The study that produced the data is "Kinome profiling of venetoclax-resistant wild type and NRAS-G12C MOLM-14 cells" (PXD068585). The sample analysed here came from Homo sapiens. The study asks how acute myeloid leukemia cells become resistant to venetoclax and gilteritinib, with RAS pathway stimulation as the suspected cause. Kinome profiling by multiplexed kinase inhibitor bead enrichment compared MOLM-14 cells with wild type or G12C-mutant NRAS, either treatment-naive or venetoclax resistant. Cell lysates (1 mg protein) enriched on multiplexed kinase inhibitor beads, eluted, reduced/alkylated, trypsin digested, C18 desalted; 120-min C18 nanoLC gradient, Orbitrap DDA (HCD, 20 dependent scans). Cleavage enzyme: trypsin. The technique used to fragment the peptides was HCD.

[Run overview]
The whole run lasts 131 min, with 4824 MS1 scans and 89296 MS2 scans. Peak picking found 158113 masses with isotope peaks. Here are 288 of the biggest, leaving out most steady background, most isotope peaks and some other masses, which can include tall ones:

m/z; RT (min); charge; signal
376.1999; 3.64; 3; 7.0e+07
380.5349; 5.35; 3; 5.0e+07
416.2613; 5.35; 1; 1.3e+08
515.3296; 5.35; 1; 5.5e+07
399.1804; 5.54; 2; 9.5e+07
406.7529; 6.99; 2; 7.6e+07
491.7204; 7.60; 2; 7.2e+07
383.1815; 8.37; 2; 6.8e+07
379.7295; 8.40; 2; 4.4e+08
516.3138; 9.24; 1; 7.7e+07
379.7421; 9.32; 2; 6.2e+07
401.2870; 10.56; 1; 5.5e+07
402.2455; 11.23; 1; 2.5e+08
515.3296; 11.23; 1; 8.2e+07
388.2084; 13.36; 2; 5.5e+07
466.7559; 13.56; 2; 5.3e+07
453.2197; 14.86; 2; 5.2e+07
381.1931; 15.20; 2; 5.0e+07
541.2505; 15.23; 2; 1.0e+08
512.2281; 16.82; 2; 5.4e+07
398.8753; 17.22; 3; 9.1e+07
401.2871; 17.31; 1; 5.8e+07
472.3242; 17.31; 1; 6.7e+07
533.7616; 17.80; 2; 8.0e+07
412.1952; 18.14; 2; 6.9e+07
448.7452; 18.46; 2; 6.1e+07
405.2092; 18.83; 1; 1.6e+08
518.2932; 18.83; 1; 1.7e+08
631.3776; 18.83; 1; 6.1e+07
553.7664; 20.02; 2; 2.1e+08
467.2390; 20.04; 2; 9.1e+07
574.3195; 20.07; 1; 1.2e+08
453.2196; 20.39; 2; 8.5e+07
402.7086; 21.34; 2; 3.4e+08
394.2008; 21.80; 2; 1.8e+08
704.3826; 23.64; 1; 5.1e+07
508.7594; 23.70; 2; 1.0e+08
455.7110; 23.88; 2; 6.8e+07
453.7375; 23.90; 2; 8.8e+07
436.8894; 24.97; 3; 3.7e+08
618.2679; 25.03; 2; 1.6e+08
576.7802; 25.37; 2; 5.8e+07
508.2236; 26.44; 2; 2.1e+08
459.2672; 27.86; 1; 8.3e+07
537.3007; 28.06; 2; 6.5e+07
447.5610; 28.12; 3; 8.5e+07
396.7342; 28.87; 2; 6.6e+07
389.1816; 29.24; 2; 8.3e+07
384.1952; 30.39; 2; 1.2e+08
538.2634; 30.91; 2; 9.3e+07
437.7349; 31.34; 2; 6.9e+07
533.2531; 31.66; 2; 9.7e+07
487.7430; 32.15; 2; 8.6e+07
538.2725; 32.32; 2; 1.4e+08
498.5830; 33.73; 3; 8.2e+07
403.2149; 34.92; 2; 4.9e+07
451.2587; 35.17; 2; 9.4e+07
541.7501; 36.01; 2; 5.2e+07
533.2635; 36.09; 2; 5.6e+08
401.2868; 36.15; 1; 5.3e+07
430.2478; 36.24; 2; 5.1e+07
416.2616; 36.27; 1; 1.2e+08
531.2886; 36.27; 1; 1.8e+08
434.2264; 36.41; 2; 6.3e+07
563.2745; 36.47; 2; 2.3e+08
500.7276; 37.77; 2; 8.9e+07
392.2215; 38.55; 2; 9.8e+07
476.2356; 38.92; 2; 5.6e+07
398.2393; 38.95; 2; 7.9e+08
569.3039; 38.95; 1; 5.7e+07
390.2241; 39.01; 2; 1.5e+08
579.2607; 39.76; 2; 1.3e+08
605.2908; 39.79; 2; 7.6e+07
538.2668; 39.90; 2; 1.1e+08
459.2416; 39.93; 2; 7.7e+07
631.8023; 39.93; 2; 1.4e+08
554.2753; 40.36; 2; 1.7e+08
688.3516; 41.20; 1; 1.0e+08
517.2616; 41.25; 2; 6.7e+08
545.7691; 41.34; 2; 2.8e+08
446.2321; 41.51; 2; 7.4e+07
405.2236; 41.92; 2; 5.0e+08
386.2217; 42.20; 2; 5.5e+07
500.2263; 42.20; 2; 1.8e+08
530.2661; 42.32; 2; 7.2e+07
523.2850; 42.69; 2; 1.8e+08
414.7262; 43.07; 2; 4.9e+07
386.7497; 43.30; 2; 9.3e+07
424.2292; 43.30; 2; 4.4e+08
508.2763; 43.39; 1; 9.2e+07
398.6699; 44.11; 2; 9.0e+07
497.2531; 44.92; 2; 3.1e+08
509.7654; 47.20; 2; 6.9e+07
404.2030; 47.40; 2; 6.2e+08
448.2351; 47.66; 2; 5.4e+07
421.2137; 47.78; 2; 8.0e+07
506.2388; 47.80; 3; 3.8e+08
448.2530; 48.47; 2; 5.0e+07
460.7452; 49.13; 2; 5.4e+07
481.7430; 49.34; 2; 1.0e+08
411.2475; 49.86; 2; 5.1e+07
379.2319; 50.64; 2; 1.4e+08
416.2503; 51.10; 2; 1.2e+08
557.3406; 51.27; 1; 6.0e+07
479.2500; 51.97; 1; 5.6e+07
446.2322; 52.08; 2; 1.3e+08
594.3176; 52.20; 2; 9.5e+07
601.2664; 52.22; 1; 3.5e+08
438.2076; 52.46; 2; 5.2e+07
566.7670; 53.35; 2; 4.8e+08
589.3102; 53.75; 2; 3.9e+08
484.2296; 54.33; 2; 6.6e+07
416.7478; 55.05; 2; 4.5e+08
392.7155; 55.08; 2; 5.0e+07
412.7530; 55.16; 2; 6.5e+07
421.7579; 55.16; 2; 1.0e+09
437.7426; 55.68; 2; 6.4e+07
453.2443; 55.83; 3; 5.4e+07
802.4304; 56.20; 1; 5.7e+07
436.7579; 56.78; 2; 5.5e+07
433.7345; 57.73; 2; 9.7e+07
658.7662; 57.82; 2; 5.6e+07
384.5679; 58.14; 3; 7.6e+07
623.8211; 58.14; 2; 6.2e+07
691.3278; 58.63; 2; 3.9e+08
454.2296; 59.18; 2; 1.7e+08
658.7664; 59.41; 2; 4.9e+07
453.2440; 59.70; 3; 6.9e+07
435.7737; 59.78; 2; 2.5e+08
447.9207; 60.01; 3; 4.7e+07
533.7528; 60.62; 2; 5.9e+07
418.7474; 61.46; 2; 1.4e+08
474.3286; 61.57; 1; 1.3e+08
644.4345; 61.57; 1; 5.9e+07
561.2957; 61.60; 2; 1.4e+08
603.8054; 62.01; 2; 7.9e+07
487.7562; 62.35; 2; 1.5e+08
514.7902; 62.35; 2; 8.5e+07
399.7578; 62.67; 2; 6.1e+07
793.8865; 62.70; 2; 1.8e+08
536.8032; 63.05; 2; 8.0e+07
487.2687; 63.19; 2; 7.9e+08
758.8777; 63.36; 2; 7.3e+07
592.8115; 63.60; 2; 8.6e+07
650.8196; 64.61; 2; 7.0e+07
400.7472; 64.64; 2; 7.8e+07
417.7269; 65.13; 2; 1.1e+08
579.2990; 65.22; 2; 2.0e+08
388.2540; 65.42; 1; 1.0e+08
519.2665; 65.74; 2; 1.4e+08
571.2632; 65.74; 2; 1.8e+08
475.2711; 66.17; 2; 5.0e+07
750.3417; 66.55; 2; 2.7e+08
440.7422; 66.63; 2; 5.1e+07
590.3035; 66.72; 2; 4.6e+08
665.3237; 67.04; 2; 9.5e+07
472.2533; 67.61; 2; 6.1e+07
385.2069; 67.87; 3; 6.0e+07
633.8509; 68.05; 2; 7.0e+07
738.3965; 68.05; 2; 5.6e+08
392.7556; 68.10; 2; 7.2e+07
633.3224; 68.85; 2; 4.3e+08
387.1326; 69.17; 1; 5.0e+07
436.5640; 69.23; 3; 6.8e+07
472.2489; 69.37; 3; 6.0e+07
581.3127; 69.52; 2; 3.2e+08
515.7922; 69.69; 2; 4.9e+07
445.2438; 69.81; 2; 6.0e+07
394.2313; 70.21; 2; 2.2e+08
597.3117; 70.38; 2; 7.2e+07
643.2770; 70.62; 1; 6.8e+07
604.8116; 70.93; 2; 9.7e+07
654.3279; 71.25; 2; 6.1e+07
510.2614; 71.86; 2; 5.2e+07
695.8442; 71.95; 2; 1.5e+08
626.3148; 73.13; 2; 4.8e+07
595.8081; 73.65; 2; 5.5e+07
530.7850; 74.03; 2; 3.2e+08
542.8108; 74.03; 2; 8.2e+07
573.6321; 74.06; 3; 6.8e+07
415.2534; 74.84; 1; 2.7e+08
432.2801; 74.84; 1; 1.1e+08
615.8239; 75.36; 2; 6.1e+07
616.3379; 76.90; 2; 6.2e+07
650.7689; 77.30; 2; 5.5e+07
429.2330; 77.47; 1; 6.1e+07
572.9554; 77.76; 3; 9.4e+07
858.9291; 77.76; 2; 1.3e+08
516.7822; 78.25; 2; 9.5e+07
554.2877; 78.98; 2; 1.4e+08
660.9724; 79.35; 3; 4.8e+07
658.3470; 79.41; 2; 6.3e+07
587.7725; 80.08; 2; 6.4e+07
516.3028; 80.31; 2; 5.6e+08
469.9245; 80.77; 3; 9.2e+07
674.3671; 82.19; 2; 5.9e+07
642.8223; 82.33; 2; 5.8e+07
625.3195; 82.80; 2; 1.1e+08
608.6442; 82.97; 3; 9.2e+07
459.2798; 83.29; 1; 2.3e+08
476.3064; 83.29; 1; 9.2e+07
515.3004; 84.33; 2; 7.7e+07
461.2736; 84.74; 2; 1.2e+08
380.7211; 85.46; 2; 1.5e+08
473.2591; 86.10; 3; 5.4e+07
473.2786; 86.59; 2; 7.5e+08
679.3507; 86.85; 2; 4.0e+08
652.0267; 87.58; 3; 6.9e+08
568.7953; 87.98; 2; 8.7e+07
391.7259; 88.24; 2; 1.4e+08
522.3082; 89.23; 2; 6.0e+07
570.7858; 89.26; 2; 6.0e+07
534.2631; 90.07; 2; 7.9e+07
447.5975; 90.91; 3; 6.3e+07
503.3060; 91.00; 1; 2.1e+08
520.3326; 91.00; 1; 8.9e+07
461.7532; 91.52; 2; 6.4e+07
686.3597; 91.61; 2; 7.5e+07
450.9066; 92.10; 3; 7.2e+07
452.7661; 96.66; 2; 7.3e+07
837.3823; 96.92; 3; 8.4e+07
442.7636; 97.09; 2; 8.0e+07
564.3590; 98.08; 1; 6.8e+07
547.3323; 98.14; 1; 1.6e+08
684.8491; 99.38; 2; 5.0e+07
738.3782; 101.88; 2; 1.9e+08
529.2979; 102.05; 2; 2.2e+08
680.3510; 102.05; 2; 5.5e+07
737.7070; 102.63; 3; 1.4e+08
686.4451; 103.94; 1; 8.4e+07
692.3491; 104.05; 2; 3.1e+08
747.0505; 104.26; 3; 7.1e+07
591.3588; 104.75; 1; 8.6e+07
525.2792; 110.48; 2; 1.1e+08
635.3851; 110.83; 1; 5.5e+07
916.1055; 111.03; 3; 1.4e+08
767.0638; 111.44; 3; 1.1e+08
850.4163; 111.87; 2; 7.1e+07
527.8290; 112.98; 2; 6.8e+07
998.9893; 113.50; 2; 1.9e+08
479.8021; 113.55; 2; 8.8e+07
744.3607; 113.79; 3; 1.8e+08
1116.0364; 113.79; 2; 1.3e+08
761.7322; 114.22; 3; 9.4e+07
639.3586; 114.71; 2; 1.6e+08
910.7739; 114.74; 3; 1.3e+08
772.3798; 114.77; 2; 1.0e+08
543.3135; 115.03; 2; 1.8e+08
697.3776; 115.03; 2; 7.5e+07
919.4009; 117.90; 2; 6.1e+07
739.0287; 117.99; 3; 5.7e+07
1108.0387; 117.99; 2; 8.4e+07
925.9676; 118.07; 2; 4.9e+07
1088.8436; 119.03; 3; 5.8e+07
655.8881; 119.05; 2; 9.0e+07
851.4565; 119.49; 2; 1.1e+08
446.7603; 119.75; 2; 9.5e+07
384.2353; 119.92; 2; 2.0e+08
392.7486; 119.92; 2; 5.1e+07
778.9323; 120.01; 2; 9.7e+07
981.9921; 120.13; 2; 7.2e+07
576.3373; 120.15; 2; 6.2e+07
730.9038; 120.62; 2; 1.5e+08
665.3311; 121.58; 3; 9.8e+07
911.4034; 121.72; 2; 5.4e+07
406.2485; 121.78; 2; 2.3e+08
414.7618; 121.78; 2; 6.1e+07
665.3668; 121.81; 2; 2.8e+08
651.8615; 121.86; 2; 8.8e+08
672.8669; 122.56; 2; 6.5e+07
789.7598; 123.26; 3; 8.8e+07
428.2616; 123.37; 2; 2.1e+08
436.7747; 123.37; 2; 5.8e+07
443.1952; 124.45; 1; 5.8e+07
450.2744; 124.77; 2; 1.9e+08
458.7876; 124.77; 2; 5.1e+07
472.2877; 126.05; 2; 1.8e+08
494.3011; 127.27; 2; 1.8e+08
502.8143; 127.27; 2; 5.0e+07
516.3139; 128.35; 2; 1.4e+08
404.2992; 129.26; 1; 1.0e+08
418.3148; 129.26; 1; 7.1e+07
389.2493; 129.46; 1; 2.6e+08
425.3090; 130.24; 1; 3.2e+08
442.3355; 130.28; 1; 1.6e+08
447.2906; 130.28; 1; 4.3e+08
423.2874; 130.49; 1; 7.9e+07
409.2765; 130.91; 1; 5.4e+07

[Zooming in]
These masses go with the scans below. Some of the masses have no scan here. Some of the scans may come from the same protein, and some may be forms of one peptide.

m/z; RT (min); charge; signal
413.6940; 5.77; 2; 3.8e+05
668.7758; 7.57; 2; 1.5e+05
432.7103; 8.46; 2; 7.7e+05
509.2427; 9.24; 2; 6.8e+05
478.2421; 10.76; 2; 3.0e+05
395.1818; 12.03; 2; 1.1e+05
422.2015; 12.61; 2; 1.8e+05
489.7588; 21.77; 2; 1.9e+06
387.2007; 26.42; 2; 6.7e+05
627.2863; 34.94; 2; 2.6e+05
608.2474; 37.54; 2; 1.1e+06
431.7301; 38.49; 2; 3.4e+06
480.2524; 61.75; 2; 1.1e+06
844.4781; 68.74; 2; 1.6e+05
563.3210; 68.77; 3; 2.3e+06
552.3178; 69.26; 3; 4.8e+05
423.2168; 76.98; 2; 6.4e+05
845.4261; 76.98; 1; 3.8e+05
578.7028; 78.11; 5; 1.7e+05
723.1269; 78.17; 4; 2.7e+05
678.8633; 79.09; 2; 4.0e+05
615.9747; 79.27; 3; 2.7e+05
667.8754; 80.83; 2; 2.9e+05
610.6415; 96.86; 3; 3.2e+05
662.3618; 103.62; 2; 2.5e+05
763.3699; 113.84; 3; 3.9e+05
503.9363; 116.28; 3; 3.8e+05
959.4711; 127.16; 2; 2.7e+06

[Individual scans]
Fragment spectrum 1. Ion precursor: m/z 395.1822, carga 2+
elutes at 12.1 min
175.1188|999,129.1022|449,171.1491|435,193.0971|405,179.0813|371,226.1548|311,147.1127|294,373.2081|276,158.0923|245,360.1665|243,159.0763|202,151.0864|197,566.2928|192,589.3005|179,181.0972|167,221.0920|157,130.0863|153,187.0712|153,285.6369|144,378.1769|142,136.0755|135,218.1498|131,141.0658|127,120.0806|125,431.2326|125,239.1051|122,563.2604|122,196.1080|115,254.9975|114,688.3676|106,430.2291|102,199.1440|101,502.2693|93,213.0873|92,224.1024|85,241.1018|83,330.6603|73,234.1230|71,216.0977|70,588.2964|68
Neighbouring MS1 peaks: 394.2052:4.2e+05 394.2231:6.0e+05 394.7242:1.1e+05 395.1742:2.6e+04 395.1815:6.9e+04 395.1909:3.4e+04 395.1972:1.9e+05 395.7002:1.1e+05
Suggested sequence: [Acetyl]-SPGAMER (strong, 85%); else other (very weak, 15%)
Protein: Focal adhesion kinase 1 (PTK2, Q05397)
Fragment matches: y1 175.12, y1-NH3 158.09, y5 563.26, y6^2+ 330.66

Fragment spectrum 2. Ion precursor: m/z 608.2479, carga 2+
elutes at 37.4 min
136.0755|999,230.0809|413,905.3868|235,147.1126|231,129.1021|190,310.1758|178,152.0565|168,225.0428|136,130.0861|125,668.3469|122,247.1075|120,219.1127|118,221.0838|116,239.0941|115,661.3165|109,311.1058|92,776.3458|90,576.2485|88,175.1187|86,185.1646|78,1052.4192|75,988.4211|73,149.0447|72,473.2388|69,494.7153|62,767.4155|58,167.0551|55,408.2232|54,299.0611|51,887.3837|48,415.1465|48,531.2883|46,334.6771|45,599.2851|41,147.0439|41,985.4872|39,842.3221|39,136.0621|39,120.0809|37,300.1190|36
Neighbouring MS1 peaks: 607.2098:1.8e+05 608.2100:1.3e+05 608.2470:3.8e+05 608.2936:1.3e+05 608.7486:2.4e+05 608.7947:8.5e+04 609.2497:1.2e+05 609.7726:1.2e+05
Suggested sequence: YM[Oxidation]EDSTYYK (very strong, 99%)
Protein: Focal adhesion kinase 1 (PTK2, Q05397)
Fragment matches: imm Y 136.08, y7 905.39, y1 147.11, y1-H2O 129.10, y2 310.18, y1-NH3 130.09, b2-CH4SO 247.11, y5 661.32, b2 311.11, y6 776.35, prec-CH4SO^2+ 576.25, y8 1052.42, y8-CH4SO 988.42, y3 473.24, y7-H2O 887.38, b7-CH4SO 842.32
Apparently also in the isolation window: ETSMVHELNR/2 at m/z 608.29, with y1 175.12, y4 531.29, y5 668.35, y6 767.42, y8 985.49

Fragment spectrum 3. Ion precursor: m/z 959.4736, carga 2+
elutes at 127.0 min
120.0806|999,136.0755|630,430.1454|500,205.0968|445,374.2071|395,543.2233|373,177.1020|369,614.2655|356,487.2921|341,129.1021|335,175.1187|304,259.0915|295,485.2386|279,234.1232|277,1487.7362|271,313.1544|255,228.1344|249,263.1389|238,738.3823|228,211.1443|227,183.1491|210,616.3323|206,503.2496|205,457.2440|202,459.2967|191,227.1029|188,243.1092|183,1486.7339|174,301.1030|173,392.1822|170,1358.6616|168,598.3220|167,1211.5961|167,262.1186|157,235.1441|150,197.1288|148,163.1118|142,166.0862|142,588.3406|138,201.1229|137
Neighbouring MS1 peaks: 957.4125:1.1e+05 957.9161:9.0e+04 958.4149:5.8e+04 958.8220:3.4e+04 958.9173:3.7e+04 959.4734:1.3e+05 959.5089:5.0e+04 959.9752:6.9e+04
Suggested sequence: GFLNQFTEDKPTLNFF (strong, 90%)
Protein: Focal adhesion kinase 1 (PTK2, Q05397)
Fragment matches: imm F 120.08, b2 205.10, a2 177.10, y12 iso1 1487.74, y2 313.15, y6 738.38, y12 1486.73, y11 1358.66, y10 1211.60, y1 166.09

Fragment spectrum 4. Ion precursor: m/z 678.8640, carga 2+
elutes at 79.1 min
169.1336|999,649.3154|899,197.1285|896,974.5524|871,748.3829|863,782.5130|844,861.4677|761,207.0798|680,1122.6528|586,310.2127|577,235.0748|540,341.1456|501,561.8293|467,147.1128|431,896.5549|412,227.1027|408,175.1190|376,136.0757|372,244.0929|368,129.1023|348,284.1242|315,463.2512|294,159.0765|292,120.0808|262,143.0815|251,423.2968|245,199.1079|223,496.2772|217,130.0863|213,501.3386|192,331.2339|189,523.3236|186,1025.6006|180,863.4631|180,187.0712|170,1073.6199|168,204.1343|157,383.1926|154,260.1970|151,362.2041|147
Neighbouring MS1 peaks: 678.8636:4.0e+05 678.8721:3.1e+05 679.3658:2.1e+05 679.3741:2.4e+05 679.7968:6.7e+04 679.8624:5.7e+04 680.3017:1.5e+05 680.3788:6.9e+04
Suggested sequence: M[Oxidation]SPENPALAVAIK (very strong, 99%)
Protein: Focal adhesion kinase 1 (PTK2, Q05397)
Fragment matches: y8 782.51, a2 207.08, y11 1122.65, b2 235.07, internal PEN 341.15, y11^2+ 561.83, y1 147.11, y9 896.55, y1-H2O 129.10, y1-NH3 130.09, y5 501.34, y3 331.23, internal PALAVA 523.32, y10 1025.60, y2 260.20

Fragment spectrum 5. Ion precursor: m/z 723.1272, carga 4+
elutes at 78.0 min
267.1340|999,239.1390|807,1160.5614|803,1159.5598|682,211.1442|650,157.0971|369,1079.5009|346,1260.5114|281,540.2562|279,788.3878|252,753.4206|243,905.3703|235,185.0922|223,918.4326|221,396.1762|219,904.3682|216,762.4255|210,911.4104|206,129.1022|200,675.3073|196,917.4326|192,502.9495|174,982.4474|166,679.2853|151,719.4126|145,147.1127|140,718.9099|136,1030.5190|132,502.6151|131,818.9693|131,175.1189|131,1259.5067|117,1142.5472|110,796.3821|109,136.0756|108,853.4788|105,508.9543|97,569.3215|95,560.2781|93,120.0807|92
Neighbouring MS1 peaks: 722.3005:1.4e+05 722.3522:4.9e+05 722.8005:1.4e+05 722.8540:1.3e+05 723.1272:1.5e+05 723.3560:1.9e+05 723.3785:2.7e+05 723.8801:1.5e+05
Suggested sequence: KPPRPGAPGHLGSLASLSSPADSYNEGVK (strong, 90%)
Protein: Focal adhesion kinase 1 (PTK2, Q05397)
Fragment matches: y10 1079.50, y10^2+ 540.26, b16-H2O^2+ 753.42, b16^2+ 762.43, y8 911.41, y1-H2O 129.10, y9 982.45, b15^2+ iso1 719.41, y1 147.11, b15^2+ 718.91, b17^2+ 818.97, y7 796.38, imm Y 136.08, b18-H2O^2+ 853.48

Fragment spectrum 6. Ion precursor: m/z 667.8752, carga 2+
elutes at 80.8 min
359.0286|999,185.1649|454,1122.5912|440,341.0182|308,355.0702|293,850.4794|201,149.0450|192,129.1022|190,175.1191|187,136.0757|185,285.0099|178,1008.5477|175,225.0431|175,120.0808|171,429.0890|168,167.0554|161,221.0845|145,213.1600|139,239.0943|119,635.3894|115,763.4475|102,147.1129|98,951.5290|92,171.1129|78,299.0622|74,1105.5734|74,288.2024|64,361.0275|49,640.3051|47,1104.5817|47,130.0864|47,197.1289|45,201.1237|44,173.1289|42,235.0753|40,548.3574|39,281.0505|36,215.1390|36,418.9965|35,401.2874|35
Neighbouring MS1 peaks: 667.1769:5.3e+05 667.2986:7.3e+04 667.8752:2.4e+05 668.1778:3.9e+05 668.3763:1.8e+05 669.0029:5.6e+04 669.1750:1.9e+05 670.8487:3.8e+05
Suggested sequence: LVNGTSQSFIIR (very strong, 99%)
Protein: Focal adhesion kinase 1 (PTK2, Q05397)
Fragment matches: a2 185.16, y10 1122.59, y7 850.48, y1 175.12, y9 1008.55, imm F 120.08, b2 213.16, y5 635.39, y6 763.45, y8 951.53, y10-NH3 1105.57, y2 288.20, y10-H2O 1104.58, y4 548.36, y3 401.29

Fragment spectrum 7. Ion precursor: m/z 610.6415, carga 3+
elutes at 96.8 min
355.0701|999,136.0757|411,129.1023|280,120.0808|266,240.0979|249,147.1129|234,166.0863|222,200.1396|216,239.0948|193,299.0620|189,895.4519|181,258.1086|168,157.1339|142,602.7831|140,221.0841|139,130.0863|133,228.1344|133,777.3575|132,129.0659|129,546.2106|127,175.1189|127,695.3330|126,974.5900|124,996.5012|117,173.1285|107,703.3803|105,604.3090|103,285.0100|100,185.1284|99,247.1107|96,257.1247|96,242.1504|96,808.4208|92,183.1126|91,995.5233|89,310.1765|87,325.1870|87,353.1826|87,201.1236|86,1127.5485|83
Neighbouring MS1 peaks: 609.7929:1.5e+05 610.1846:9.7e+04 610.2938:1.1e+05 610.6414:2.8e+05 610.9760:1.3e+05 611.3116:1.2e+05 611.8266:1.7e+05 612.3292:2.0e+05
Suggested sequence: LAQQYVMTSLQQEYK (very strong, 99%)
Protein: Focal adhesion kinase 1 (PTK2, Q05397)
Fragment matches: imm Y 136.08, y1-H2O 129.10, y1 147.11, y7 895.45, a2 157.13, y1-NH3 130.09, y5 695.33, y8 996.50, b6 703.38, b5 604.31, b2 185.13, y6 808.42, y2 310.18, y9 1127.55

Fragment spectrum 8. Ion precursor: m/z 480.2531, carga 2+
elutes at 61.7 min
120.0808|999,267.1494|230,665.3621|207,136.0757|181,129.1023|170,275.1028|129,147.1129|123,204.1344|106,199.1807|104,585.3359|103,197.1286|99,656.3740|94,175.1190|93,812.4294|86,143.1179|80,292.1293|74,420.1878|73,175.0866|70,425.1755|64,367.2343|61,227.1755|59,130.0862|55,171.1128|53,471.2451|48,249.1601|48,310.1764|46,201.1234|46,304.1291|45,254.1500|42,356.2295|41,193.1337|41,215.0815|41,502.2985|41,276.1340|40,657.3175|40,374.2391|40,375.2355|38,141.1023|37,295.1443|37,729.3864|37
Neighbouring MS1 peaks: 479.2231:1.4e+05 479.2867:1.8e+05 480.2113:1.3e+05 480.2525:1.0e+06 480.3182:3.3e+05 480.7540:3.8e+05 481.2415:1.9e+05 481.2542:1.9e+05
Suggested sequence: FFYQQVK (very strong, 99%)
Protein: Focal adhesion kinase 1 (PTK2, Q05397)
Fragment matches: imm F 120.08, a2 267.15, y5 665.36, imm Y 136.08, y1-H2O 129.10, y1 147.11, y6 812.43, internal YQ 292.13, internal YQQ 420.19, y1-NH3 130.09, prec-H2O^2+ 471.25, y3-H2O 356.23, y4 502.30, y3 374.24, b2 295.14

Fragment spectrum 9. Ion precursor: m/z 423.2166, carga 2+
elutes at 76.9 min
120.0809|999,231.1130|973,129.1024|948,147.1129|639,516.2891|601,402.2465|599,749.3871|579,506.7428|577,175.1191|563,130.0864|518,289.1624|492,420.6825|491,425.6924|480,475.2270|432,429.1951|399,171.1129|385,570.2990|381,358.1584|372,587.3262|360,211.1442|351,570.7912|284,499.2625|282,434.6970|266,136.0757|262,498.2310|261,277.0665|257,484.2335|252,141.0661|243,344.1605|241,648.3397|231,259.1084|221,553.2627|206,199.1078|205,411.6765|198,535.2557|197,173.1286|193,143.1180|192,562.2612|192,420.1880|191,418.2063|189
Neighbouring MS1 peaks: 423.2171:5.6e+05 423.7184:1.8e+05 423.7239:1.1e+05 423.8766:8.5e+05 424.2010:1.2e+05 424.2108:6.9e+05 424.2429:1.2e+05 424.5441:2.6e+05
Suggested sequence: [Gln->pyro-Glu]-QFANLNR (very strong, 99%)
Protein: Focal adhesion kinase 1 (PTK2, Q05397)
Fragment matches: imm F 120.08, a2 231.11, y4 516.29, y3 402.25, y1 175.12, y2 289.16, y5-NH3 570.30, y5 587.33, y4-NH3 499.26, b2 259.11

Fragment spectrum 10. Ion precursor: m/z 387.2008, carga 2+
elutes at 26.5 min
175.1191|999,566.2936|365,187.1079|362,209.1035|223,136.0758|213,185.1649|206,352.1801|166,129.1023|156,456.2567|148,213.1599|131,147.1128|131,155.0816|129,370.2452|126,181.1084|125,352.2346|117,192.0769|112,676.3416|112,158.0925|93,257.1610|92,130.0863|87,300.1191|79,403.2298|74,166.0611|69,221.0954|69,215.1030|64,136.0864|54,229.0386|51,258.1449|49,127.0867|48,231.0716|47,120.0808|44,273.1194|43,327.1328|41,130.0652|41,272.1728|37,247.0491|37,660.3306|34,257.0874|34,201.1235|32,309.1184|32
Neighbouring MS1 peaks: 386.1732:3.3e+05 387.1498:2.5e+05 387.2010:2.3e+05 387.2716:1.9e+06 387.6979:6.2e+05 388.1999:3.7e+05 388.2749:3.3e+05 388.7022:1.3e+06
Suggested sequence: PGYPSPR (strong, 95%)
Protein: Focal adhesion kinase 1 (PTK2, Q05397)
Fragment matches: y1 175.12, imm Y 136.08, y4 456.26, b2 155.08, y6 676.34, y1-NH3 158.09, a2 127.09, y2 272.17

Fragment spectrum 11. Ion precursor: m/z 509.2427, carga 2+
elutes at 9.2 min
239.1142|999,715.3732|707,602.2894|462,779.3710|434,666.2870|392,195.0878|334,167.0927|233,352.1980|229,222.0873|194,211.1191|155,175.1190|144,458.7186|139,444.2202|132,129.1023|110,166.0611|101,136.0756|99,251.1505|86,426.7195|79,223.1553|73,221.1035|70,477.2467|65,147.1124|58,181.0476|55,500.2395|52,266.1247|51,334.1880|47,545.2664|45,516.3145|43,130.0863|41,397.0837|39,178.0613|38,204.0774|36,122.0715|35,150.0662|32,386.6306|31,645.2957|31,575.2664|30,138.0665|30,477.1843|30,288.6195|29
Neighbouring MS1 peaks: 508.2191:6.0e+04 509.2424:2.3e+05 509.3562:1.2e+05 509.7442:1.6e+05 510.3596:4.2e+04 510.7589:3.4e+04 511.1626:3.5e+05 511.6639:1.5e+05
Suggested sequence: THLGTGM[Oxidation]ER (very strong, 99%)
Protein: Focal adhesion kinase 1 (PTK2, Q05397)
Fragment matches: b2 239.11, y7-CH4SO 715.37, y6-CH4SO 602.29, y7 779.37, y6 666.29, b3 352.20, a2 211.12, y1 175.12, y8^2+ 458.72, y4-CH4SO 444.22, internal HL 251.15, y8-CH4SO^2+ 426.72, internal HL-CO 223.16, b2-H2O 221.10, prec-CH4SO^2+ 477.25, prec-H2O^2+ 500.24, b3-H2O 334.19, y5-CH4SO 545.27

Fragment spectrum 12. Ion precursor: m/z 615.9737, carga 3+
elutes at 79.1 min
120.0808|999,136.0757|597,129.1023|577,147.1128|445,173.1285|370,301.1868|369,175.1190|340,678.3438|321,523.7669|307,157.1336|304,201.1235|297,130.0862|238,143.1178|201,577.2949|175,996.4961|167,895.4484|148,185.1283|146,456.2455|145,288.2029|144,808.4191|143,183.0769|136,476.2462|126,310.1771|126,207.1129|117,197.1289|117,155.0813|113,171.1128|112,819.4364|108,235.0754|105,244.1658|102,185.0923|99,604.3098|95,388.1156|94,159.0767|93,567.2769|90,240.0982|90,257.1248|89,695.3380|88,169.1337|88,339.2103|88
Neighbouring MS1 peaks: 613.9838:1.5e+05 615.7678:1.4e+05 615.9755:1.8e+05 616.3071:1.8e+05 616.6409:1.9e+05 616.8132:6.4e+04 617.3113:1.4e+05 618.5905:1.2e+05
Compared with scan 7, the neutral mass is about 16.00 Da heavier. The peaks in common include that scan's b2, b5, y1, y2, y5, y6, y7 and y8.
Suggested sequence: LAQQYVM[Oxidation]TSLQQEYK (very strong, 99%)
Protein: Focal adhesion kinase 1 (PTK2, Q05397)
Fragment matches: imm Y 136.08, y1-H2O 129.10, y1 147.11, a2 157.13, y1-NH3 130.09, y8 996.50, y7 895.45, b2 185.13, y6 808.42, y2 310.18, b5 604.31, y4 567.28, y5 695.34

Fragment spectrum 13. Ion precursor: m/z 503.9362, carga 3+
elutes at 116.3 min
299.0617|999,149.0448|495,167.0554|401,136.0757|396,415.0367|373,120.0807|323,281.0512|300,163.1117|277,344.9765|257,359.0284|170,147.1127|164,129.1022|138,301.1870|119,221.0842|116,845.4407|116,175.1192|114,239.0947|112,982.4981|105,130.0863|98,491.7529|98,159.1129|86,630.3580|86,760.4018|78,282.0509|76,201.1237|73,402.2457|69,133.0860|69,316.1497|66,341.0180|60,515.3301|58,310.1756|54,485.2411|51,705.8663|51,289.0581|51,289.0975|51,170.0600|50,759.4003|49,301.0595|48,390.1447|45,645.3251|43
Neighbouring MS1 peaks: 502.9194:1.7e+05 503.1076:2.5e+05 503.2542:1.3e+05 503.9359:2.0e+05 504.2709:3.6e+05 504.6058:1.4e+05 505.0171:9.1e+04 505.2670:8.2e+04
Suggested sequence: VSDILHSLFSTYK (very strong, 99%)
Protein: Ran-binding protein 6 (RANBP6, O60518)
Fragment matches: imm Y 136.08, imm F 120.08, y1 147.11, y1-H2O 129.10, y7 845.44, y8 982.50, y1-NH3 130.09, y8^2+ 491.75, a2 159.11, internal SDI 316.15, y2 310.18, y12^2+ 705.87, y5 645.33
Apparently also in the isolation window: QM[Oxidation]NPFIEDILNR/3 at m/z 502.59, with y1 175.12, b3 390.14, y3 402.25, y4 515.33, y5 630.36, y6 759.40

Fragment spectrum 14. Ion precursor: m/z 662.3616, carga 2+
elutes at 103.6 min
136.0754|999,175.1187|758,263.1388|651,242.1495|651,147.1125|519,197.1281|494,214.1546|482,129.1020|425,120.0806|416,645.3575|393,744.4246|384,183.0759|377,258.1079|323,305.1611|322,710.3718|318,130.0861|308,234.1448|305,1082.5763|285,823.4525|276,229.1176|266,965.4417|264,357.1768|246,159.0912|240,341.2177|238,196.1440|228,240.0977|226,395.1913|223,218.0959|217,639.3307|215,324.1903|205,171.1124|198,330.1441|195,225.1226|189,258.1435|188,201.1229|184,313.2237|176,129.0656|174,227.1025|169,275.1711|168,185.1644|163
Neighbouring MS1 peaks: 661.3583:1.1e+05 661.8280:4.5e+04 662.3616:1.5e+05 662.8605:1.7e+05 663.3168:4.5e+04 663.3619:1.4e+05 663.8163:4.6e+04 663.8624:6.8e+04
Suggested sequence: QLSTALAYLESK (very strong, 99%)
Protein: Focal adhesion kinase 1 (PTK2, Q05397)
Fragment matches: imm Y 136.08, b2 242.15, y1 147.11, a2 214.15, y1-H2O 129.10, y6 710.37, y1-NH3 130.09, y2 234.14, y10 1082.58, y7 823.45, y5 639.33, b2-NH3 225.12

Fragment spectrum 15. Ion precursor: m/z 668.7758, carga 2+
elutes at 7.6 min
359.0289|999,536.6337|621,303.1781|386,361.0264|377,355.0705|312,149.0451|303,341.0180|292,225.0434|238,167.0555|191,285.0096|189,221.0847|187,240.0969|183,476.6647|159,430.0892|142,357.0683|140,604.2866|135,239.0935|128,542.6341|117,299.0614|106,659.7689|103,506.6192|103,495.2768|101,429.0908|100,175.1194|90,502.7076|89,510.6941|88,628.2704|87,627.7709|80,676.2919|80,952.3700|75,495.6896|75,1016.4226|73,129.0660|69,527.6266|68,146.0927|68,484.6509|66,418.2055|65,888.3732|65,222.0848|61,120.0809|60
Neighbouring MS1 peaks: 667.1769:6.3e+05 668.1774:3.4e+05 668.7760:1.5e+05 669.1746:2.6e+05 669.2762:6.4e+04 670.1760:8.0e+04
Suggested sequence: QQQEM[Oxidation]EEDQR (strong, 90%)
Protein: Focal adhesion kinase 1 (PTK2, Q05397)
Fragment matches: y2 303.18, b2-NH3 240.10, prec-H2O^2+ 659.77, y1 175.12, y5 676.29, y7 952.37, y3 418.21, y7-CH4SO 888.37

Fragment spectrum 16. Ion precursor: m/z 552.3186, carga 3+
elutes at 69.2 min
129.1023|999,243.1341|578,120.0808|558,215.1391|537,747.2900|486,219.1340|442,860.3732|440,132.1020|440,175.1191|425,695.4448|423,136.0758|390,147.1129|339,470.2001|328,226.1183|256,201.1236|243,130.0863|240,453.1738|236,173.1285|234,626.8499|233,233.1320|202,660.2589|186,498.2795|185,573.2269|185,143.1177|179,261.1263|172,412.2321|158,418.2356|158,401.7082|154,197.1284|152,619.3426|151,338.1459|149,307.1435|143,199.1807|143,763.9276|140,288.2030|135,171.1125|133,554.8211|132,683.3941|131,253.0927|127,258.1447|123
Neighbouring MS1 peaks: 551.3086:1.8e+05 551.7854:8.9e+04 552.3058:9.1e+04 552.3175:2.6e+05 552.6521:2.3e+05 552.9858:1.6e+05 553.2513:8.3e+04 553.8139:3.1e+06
Suggested sequence: KPPRPGAPGHLGSLASL (strong, 90%)
Protein: Focal adhesion kinase 1 (PTK2, Q05397)
Fragment matches: y2 219.13, y1 132.10, y2-H2O 201.12, b13^2+ 626.85, b10^2+ 498.28, y16^2+ 763.93, b11^2+ 554.82, b14^2+ 683.39

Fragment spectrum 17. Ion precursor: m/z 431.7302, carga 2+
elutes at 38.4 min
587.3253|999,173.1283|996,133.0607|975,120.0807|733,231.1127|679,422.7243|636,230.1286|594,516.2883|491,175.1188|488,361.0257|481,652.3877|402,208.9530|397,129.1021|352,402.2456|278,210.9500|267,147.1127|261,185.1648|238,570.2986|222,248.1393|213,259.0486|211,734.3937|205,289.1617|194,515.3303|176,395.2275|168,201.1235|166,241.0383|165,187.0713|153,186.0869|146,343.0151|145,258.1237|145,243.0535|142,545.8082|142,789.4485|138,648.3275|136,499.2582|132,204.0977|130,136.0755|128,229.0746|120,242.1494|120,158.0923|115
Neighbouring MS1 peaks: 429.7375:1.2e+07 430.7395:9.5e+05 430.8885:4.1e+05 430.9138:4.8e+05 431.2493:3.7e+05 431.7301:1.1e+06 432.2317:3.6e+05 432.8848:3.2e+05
Compared with scan 9, this peptide measures about 17.03 Da heavier. Recurring here: that scan's y1, y2, y3, y4 and y5.
Suggested sequence: QFANLNR (very strong, 99%)
Protein: Focal adhesion kinase 1 (PTK2, Q05397)
Fragment matches: y5 587.33, imm F 120.08, prec-H2O^2+ 422.72, y4 516.29, y1 175.12, y3 402.25, y5-NH3 570.30, a2 248.14, y6 734.39, y2 289.16, b2-H2O 258.12, y4-NH3 499.26, y1-NH3 158.09

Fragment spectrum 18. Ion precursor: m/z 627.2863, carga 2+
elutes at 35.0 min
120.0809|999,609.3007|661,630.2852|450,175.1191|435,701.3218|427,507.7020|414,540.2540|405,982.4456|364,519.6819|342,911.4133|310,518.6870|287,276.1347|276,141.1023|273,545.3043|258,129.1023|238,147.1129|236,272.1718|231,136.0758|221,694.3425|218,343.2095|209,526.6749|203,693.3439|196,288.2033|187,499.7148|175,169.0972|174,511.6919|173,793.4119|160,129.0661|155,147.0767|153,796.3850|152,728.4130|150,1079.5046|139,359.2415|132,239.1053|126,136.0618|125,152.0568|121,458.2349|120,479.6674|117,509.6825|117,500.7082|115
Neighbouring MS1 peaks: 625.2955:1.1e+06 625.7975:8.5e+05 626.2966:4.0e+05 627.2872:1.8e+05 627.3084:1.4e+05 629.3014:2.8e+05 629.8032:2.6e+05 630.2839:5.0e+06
Relative to scan 5, the neutral mass is about 1635.92 Da lighter. Shared peaks include that scan's y1, y7, y8, y9, y10 and y10^2+.
Suggested sequence: SSPADSYNEGVK (strong, 90%)
Protein: Focal adhesion kinase 1 (PTK2, Q05397)
Fragment matches: y10^2+ 540.25, y9 982.45, y8 911.41, y1-H2O 129.10, y1 147.11, imm Y 136.08, a2 147.08, y7 796.39, y10 1079.50

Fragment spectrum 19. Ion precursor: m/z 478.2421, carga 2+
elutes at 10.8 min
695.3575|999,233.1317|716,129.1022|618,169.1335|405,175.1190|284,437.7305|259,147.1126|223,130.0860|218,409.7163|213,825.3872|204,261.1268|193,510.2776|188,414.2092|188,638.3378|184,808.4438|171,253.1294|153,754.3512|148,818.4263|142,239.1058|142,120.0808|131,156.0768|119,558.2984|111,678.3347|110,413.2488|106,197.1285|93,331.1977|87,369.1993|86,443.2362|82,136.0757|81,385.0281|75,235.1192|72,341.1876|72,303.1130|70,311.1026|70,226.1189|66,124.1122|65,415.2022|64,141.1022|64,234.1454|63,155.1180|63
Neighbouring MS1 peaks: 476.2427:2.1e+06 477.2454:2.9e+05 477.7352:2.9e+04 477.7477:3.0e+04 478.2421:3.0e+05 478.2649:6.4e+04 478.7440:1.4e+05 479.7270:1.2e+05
Suggested sequence: M[Oxidation]LGQTRPH (very strong, 99%)
Protein: Focal adhesion kinase 1 (PTK2, Q05397)
Fragment matches: y6 695.36, a2 233.13, b2 261.13, y4 510.28, y5 638.34, y7 808.44, y2 253.13, y1 156.08, y6-NH3 678.33, b2-CH4SO 197.13, internal GQTR 443.24, y2-H2O 235.12

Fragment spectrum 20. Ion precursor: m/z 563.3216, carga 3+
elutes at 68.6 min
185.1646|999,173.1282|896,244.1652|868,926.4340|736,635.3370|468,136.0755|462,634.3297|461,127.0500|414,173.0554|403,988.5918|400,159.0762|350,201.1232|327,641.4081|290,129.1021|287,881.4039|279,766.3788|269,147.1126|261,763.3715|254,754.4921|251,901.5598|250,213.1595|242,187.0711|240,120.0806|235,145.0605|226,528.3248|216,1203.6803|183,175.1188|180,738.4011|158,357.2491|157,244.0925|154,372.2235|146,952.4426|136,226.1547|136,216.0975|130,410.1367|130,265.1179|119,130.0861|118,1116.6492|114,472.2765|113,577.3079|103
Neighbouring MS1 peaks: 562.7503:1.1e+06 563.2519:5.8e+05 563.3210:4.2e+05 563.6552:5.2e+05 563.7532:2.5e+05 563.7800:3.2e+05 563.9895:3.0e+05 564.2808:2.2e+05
Relative to scan 6, this peptide measures about 353.21 Da heavier. Shared peaks include that scan's b2. Shifted by that mass: that scan's y1 to 528.32 (y4 here), y2 to 641.41 (y5 here), y3 to 754.49 (y6 here), y4 to 901.56 (y7 here), y5 to 988.59 (y8 here).
Suggested sequence: LVNGTSQSFIIRPQK (very strong, 98%)
Protein: Focal adhesion kinase 1 (PTK2, Q05397)
Fragment matches: a2 185.16, y8 988.59, y5 641.41, y1-H2O 129.10, y1 147.11, y6 754.49, y7 901.56, b2 213.16, imm F 120.08, y4 528.32, y10 1203.68, y13^2+ 738.40, y3 372.22, y1-NH3 130.09, y9 1116.65
Apparently also in the isolation window: GDADMYDLPK/2 at m/z 562.75, with b2 173.06, b3 244.09, y2 244.17, y3 357.25, y4 472.28, y5 635.34, y6 766.38, y7 881.40, y8 952.44

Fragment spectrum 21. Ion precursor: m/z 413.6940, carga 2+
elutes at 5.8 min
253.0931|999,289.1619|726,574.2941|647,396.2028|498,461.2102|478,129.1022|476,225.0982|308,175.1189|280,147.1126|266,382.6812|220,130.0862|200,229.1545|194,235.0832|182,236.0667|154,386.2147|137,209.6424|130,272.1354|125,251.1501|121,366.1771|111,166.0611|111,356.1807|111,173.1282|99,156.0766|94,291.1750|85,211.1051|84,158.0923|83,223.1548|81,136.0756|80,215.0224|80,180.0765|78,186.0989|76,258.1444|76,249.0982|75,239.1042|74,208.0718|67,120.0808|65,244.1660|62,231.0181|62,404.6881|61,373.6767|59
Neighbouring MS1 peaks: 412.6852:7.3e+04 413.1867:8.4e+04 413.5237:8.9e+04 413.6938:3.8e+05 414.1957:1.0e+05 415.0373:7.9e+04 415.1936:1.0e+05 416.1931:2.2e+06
Suggested sequence: DHLGDNR (very strong, 99%)
Protein: Glutamate-rich WD repeat-containing protein 1 (GRWD1, Q9BQ67)
Fragment matches: b2 253.09, y2 289.16, y5 574.29, y4 461.21, a2 225.10, y1 175.12, b2-H2O 235.08, y2-NH3 272.14, internal HL 251.15, b3 366.18, y6^2+ 356.18, y1-NH3 158.09, internal HL-CO 223.15, prec-H2O^2+ 404.69

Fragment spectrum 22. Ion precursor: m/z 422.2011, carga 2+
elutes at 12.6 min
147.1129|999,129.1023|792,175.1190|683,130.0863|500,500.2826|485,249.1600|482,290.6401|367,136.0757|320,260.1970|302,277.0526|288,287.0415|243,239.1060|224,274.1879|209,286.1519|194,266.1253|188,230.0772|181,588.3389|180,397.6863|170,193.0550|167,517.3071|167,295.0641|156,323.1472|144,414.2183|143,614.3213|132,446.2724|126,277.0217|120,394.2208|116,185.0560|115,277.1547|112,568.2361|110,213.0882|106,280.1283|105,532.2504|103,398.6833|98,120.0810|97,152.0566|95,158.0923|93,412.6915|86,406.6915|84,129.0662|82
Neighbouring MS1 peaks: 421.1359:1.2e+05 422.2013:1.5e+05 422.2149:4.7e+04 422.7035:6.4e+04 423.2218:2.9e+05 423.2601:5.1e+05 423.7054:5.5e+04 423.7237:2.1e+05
Suggested sequence: DNNPEVR (strong, 95%)
Protein: Ran-binding protein 6 (RANBP6, O60518)
Fragment matches: y1 175.12, y4 500.28, y2 274.19, b2 230.08, y5 614.32, y1-NH3 158.09

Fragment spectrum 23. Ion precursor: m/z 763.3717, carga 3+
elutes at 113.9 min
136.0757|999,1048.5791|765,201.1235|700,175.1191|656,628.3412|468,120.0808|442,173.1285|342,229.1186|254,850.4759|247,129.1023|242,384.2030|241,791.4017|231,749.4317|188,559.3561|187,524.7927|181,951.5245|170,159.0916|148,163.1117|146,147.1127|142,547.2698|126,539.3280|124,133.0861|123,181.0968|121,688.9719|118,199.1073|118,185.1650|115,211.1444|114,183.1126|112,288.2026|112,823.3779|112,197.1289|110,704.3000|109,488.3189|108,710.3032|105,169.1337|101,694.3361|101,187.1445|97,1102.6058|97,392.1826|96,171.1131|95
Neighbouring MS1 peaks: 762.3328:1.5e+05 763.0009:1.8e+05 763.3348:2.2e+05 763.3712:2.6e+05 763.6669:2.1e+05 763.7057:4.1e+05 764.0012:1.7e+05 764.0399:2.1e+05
Suggested sequence: VFHYFESNSEPTTW[Trp->Kynurenin]ASIIR (strong, 90%)
Protein: Focal adhesion kinase 1 (PTK2, Q05397)
Fragment matches: imm Y 136.08, y9 1048.58, internal SI 201.12, y1 175.12, imm F 120.08, internal SI-CO 173.13, y7 850.48, b3 384.20, y6 749.43, y5 559.36, y9^2+ 524.79, y8 951.52, imm W 159.09, b4 547.27, internal PT-H2O 181.10, internal PT 199.11, internal SI-H2O 183.11, y2 288.20, b6 823.38, y4 488.32, b5 694.34, internal PT-CO 171.11

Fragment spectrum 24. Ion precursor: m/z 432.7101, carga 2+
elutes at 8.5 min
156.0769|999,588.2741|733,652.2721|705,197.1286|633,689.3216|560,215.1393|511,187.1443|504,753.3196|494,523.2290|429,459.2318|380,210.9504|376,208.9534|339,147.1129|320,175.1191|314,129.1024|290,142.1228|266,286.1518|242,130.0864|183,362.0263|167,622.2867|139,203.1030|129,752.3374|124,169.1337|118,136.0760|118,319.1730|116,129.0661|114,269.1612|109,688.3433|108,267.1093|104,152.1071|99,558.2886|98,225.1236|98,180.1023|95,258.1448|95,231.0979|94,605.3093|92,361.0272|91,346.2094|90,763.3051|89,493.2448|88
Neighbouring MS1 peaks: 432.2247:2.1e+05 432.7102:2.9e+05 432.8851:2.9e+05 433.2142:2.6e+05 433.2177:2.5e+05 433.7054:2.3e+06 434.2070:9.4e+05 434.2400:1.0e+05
Suggested sequence: EIEM[Oxidation]AQK (strong, 90%)
Protein: Focal adhesion kinase 1 (PTK2, Q05397) (or a close relative)
Fragment matches: a2 215.14, y1 147.11, y1-H2O 129.10, y1-NH3 130.09, y5 622.29, y5-CH4SO 558.29, b2-H2O 225.12, y2-NH3 258.14, y3 346.21, y4 493.24
Apparently also in the isolation window: LTEGM[Oxidation]SGR/2 at m/z 433.71, with y1 175.12, y3 319.17, y5 523.23, y6 652.27, y7 753.32

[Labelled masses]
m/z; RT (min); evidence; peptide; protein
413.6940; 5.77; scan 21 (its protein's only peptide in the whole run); DHLGDNR; GRWD1 (rests on one peptide)
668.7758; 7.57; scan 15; QQQEM[Oxidation]EEDQR; PTK2
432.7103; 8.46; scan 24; EIEM[Oxidation]AQK; PTK2 (or a close relative)
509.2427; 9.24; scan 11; THLGTGM[Oxidation]ER; PTK2
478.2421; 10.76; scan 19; M[Oxidation]LGQTRPH; PTK2
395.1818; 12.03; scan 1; [Acetyl]-SPGAMER; PTK2
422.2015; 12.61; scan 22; DNNPEVR; RANBP6
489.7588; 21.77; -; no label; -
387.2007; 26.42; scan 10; PGYPSPR; PTK2
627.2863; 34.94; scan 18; SSPADSYNEGVK; PTK2
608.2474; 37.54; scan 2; YM[Oxidation]EDSTYYK; PTK2
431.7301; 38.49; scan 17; QFANLNR; PTK2
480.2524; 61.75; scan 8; FFYQQVK; PTK2
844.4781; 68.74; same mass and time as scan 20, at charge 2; LVNGTSQSFIIRPQK; PTK2
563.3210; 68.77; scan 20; LVNGTSQSFIIRPQK; PTK2
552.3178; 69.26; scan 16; KPPRPGAPGHLGSLASL; PTK2
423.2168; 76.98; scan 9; [Gln->pyro-Glu]-QFANLNR; PTK2
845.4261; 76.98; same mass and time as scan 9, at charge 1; [Gln->pyro-Glu]-QFANLNR; PTK2
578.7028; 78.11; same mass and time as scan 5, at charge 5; KPPRPGAPGHLGSLASLSSPADSYNEGVK; PTK2
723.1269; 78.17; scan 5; KPPRPGAPGHLGSLASLSSPADSYNEGVK; PTK2
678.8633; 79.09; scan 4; M[Oxidation]SPENPALAVAIK; PTK2
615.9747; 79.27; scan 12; LAQQYVM[Oxidation]TSLQQEYK; PTK2
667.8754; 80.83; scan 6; LVNGTSQSFIIR; PTK2
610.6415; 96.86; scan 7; LAQQYVMTSLQQEYK; PTK2
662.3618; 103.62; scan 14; QLSTALAYLESK; PTK2
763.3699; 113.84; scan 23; VFHYFESNSEPTTW[Trp->Kynurenin]ASIIR; PTK2
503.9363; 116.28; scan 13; VSDILHSLFSTYK; RANBP6
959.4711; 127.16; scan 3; GFLNQFTEDKPTLNFF; PTK2

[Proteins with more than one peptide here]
- Scans 1, 2, 3, 4, 5, 6, 7, 8, 9, 10, 11, 12, 14, 15, 16, 17, 18, 19, 20, 23 and 24: 19 peptides of Focal adhesion kinase 1 (PTK2, Q05397). These scans cover residues 20-35, 39-57, 132-152, 230-236, 350-364, 442-454, 529-540, 570-578, 718-724, 815-824, 875-903, 982-988, 1003-1017 and 1045-1052 of its 1052 residues. 1 of the peptides could also come from a close relative.
- Scans 13 and 22: 2 peptides of Ran-binding protein 6 (RANBP6, O60518). These scans cover residues 850-862 and 924-930 of its 1105 residues.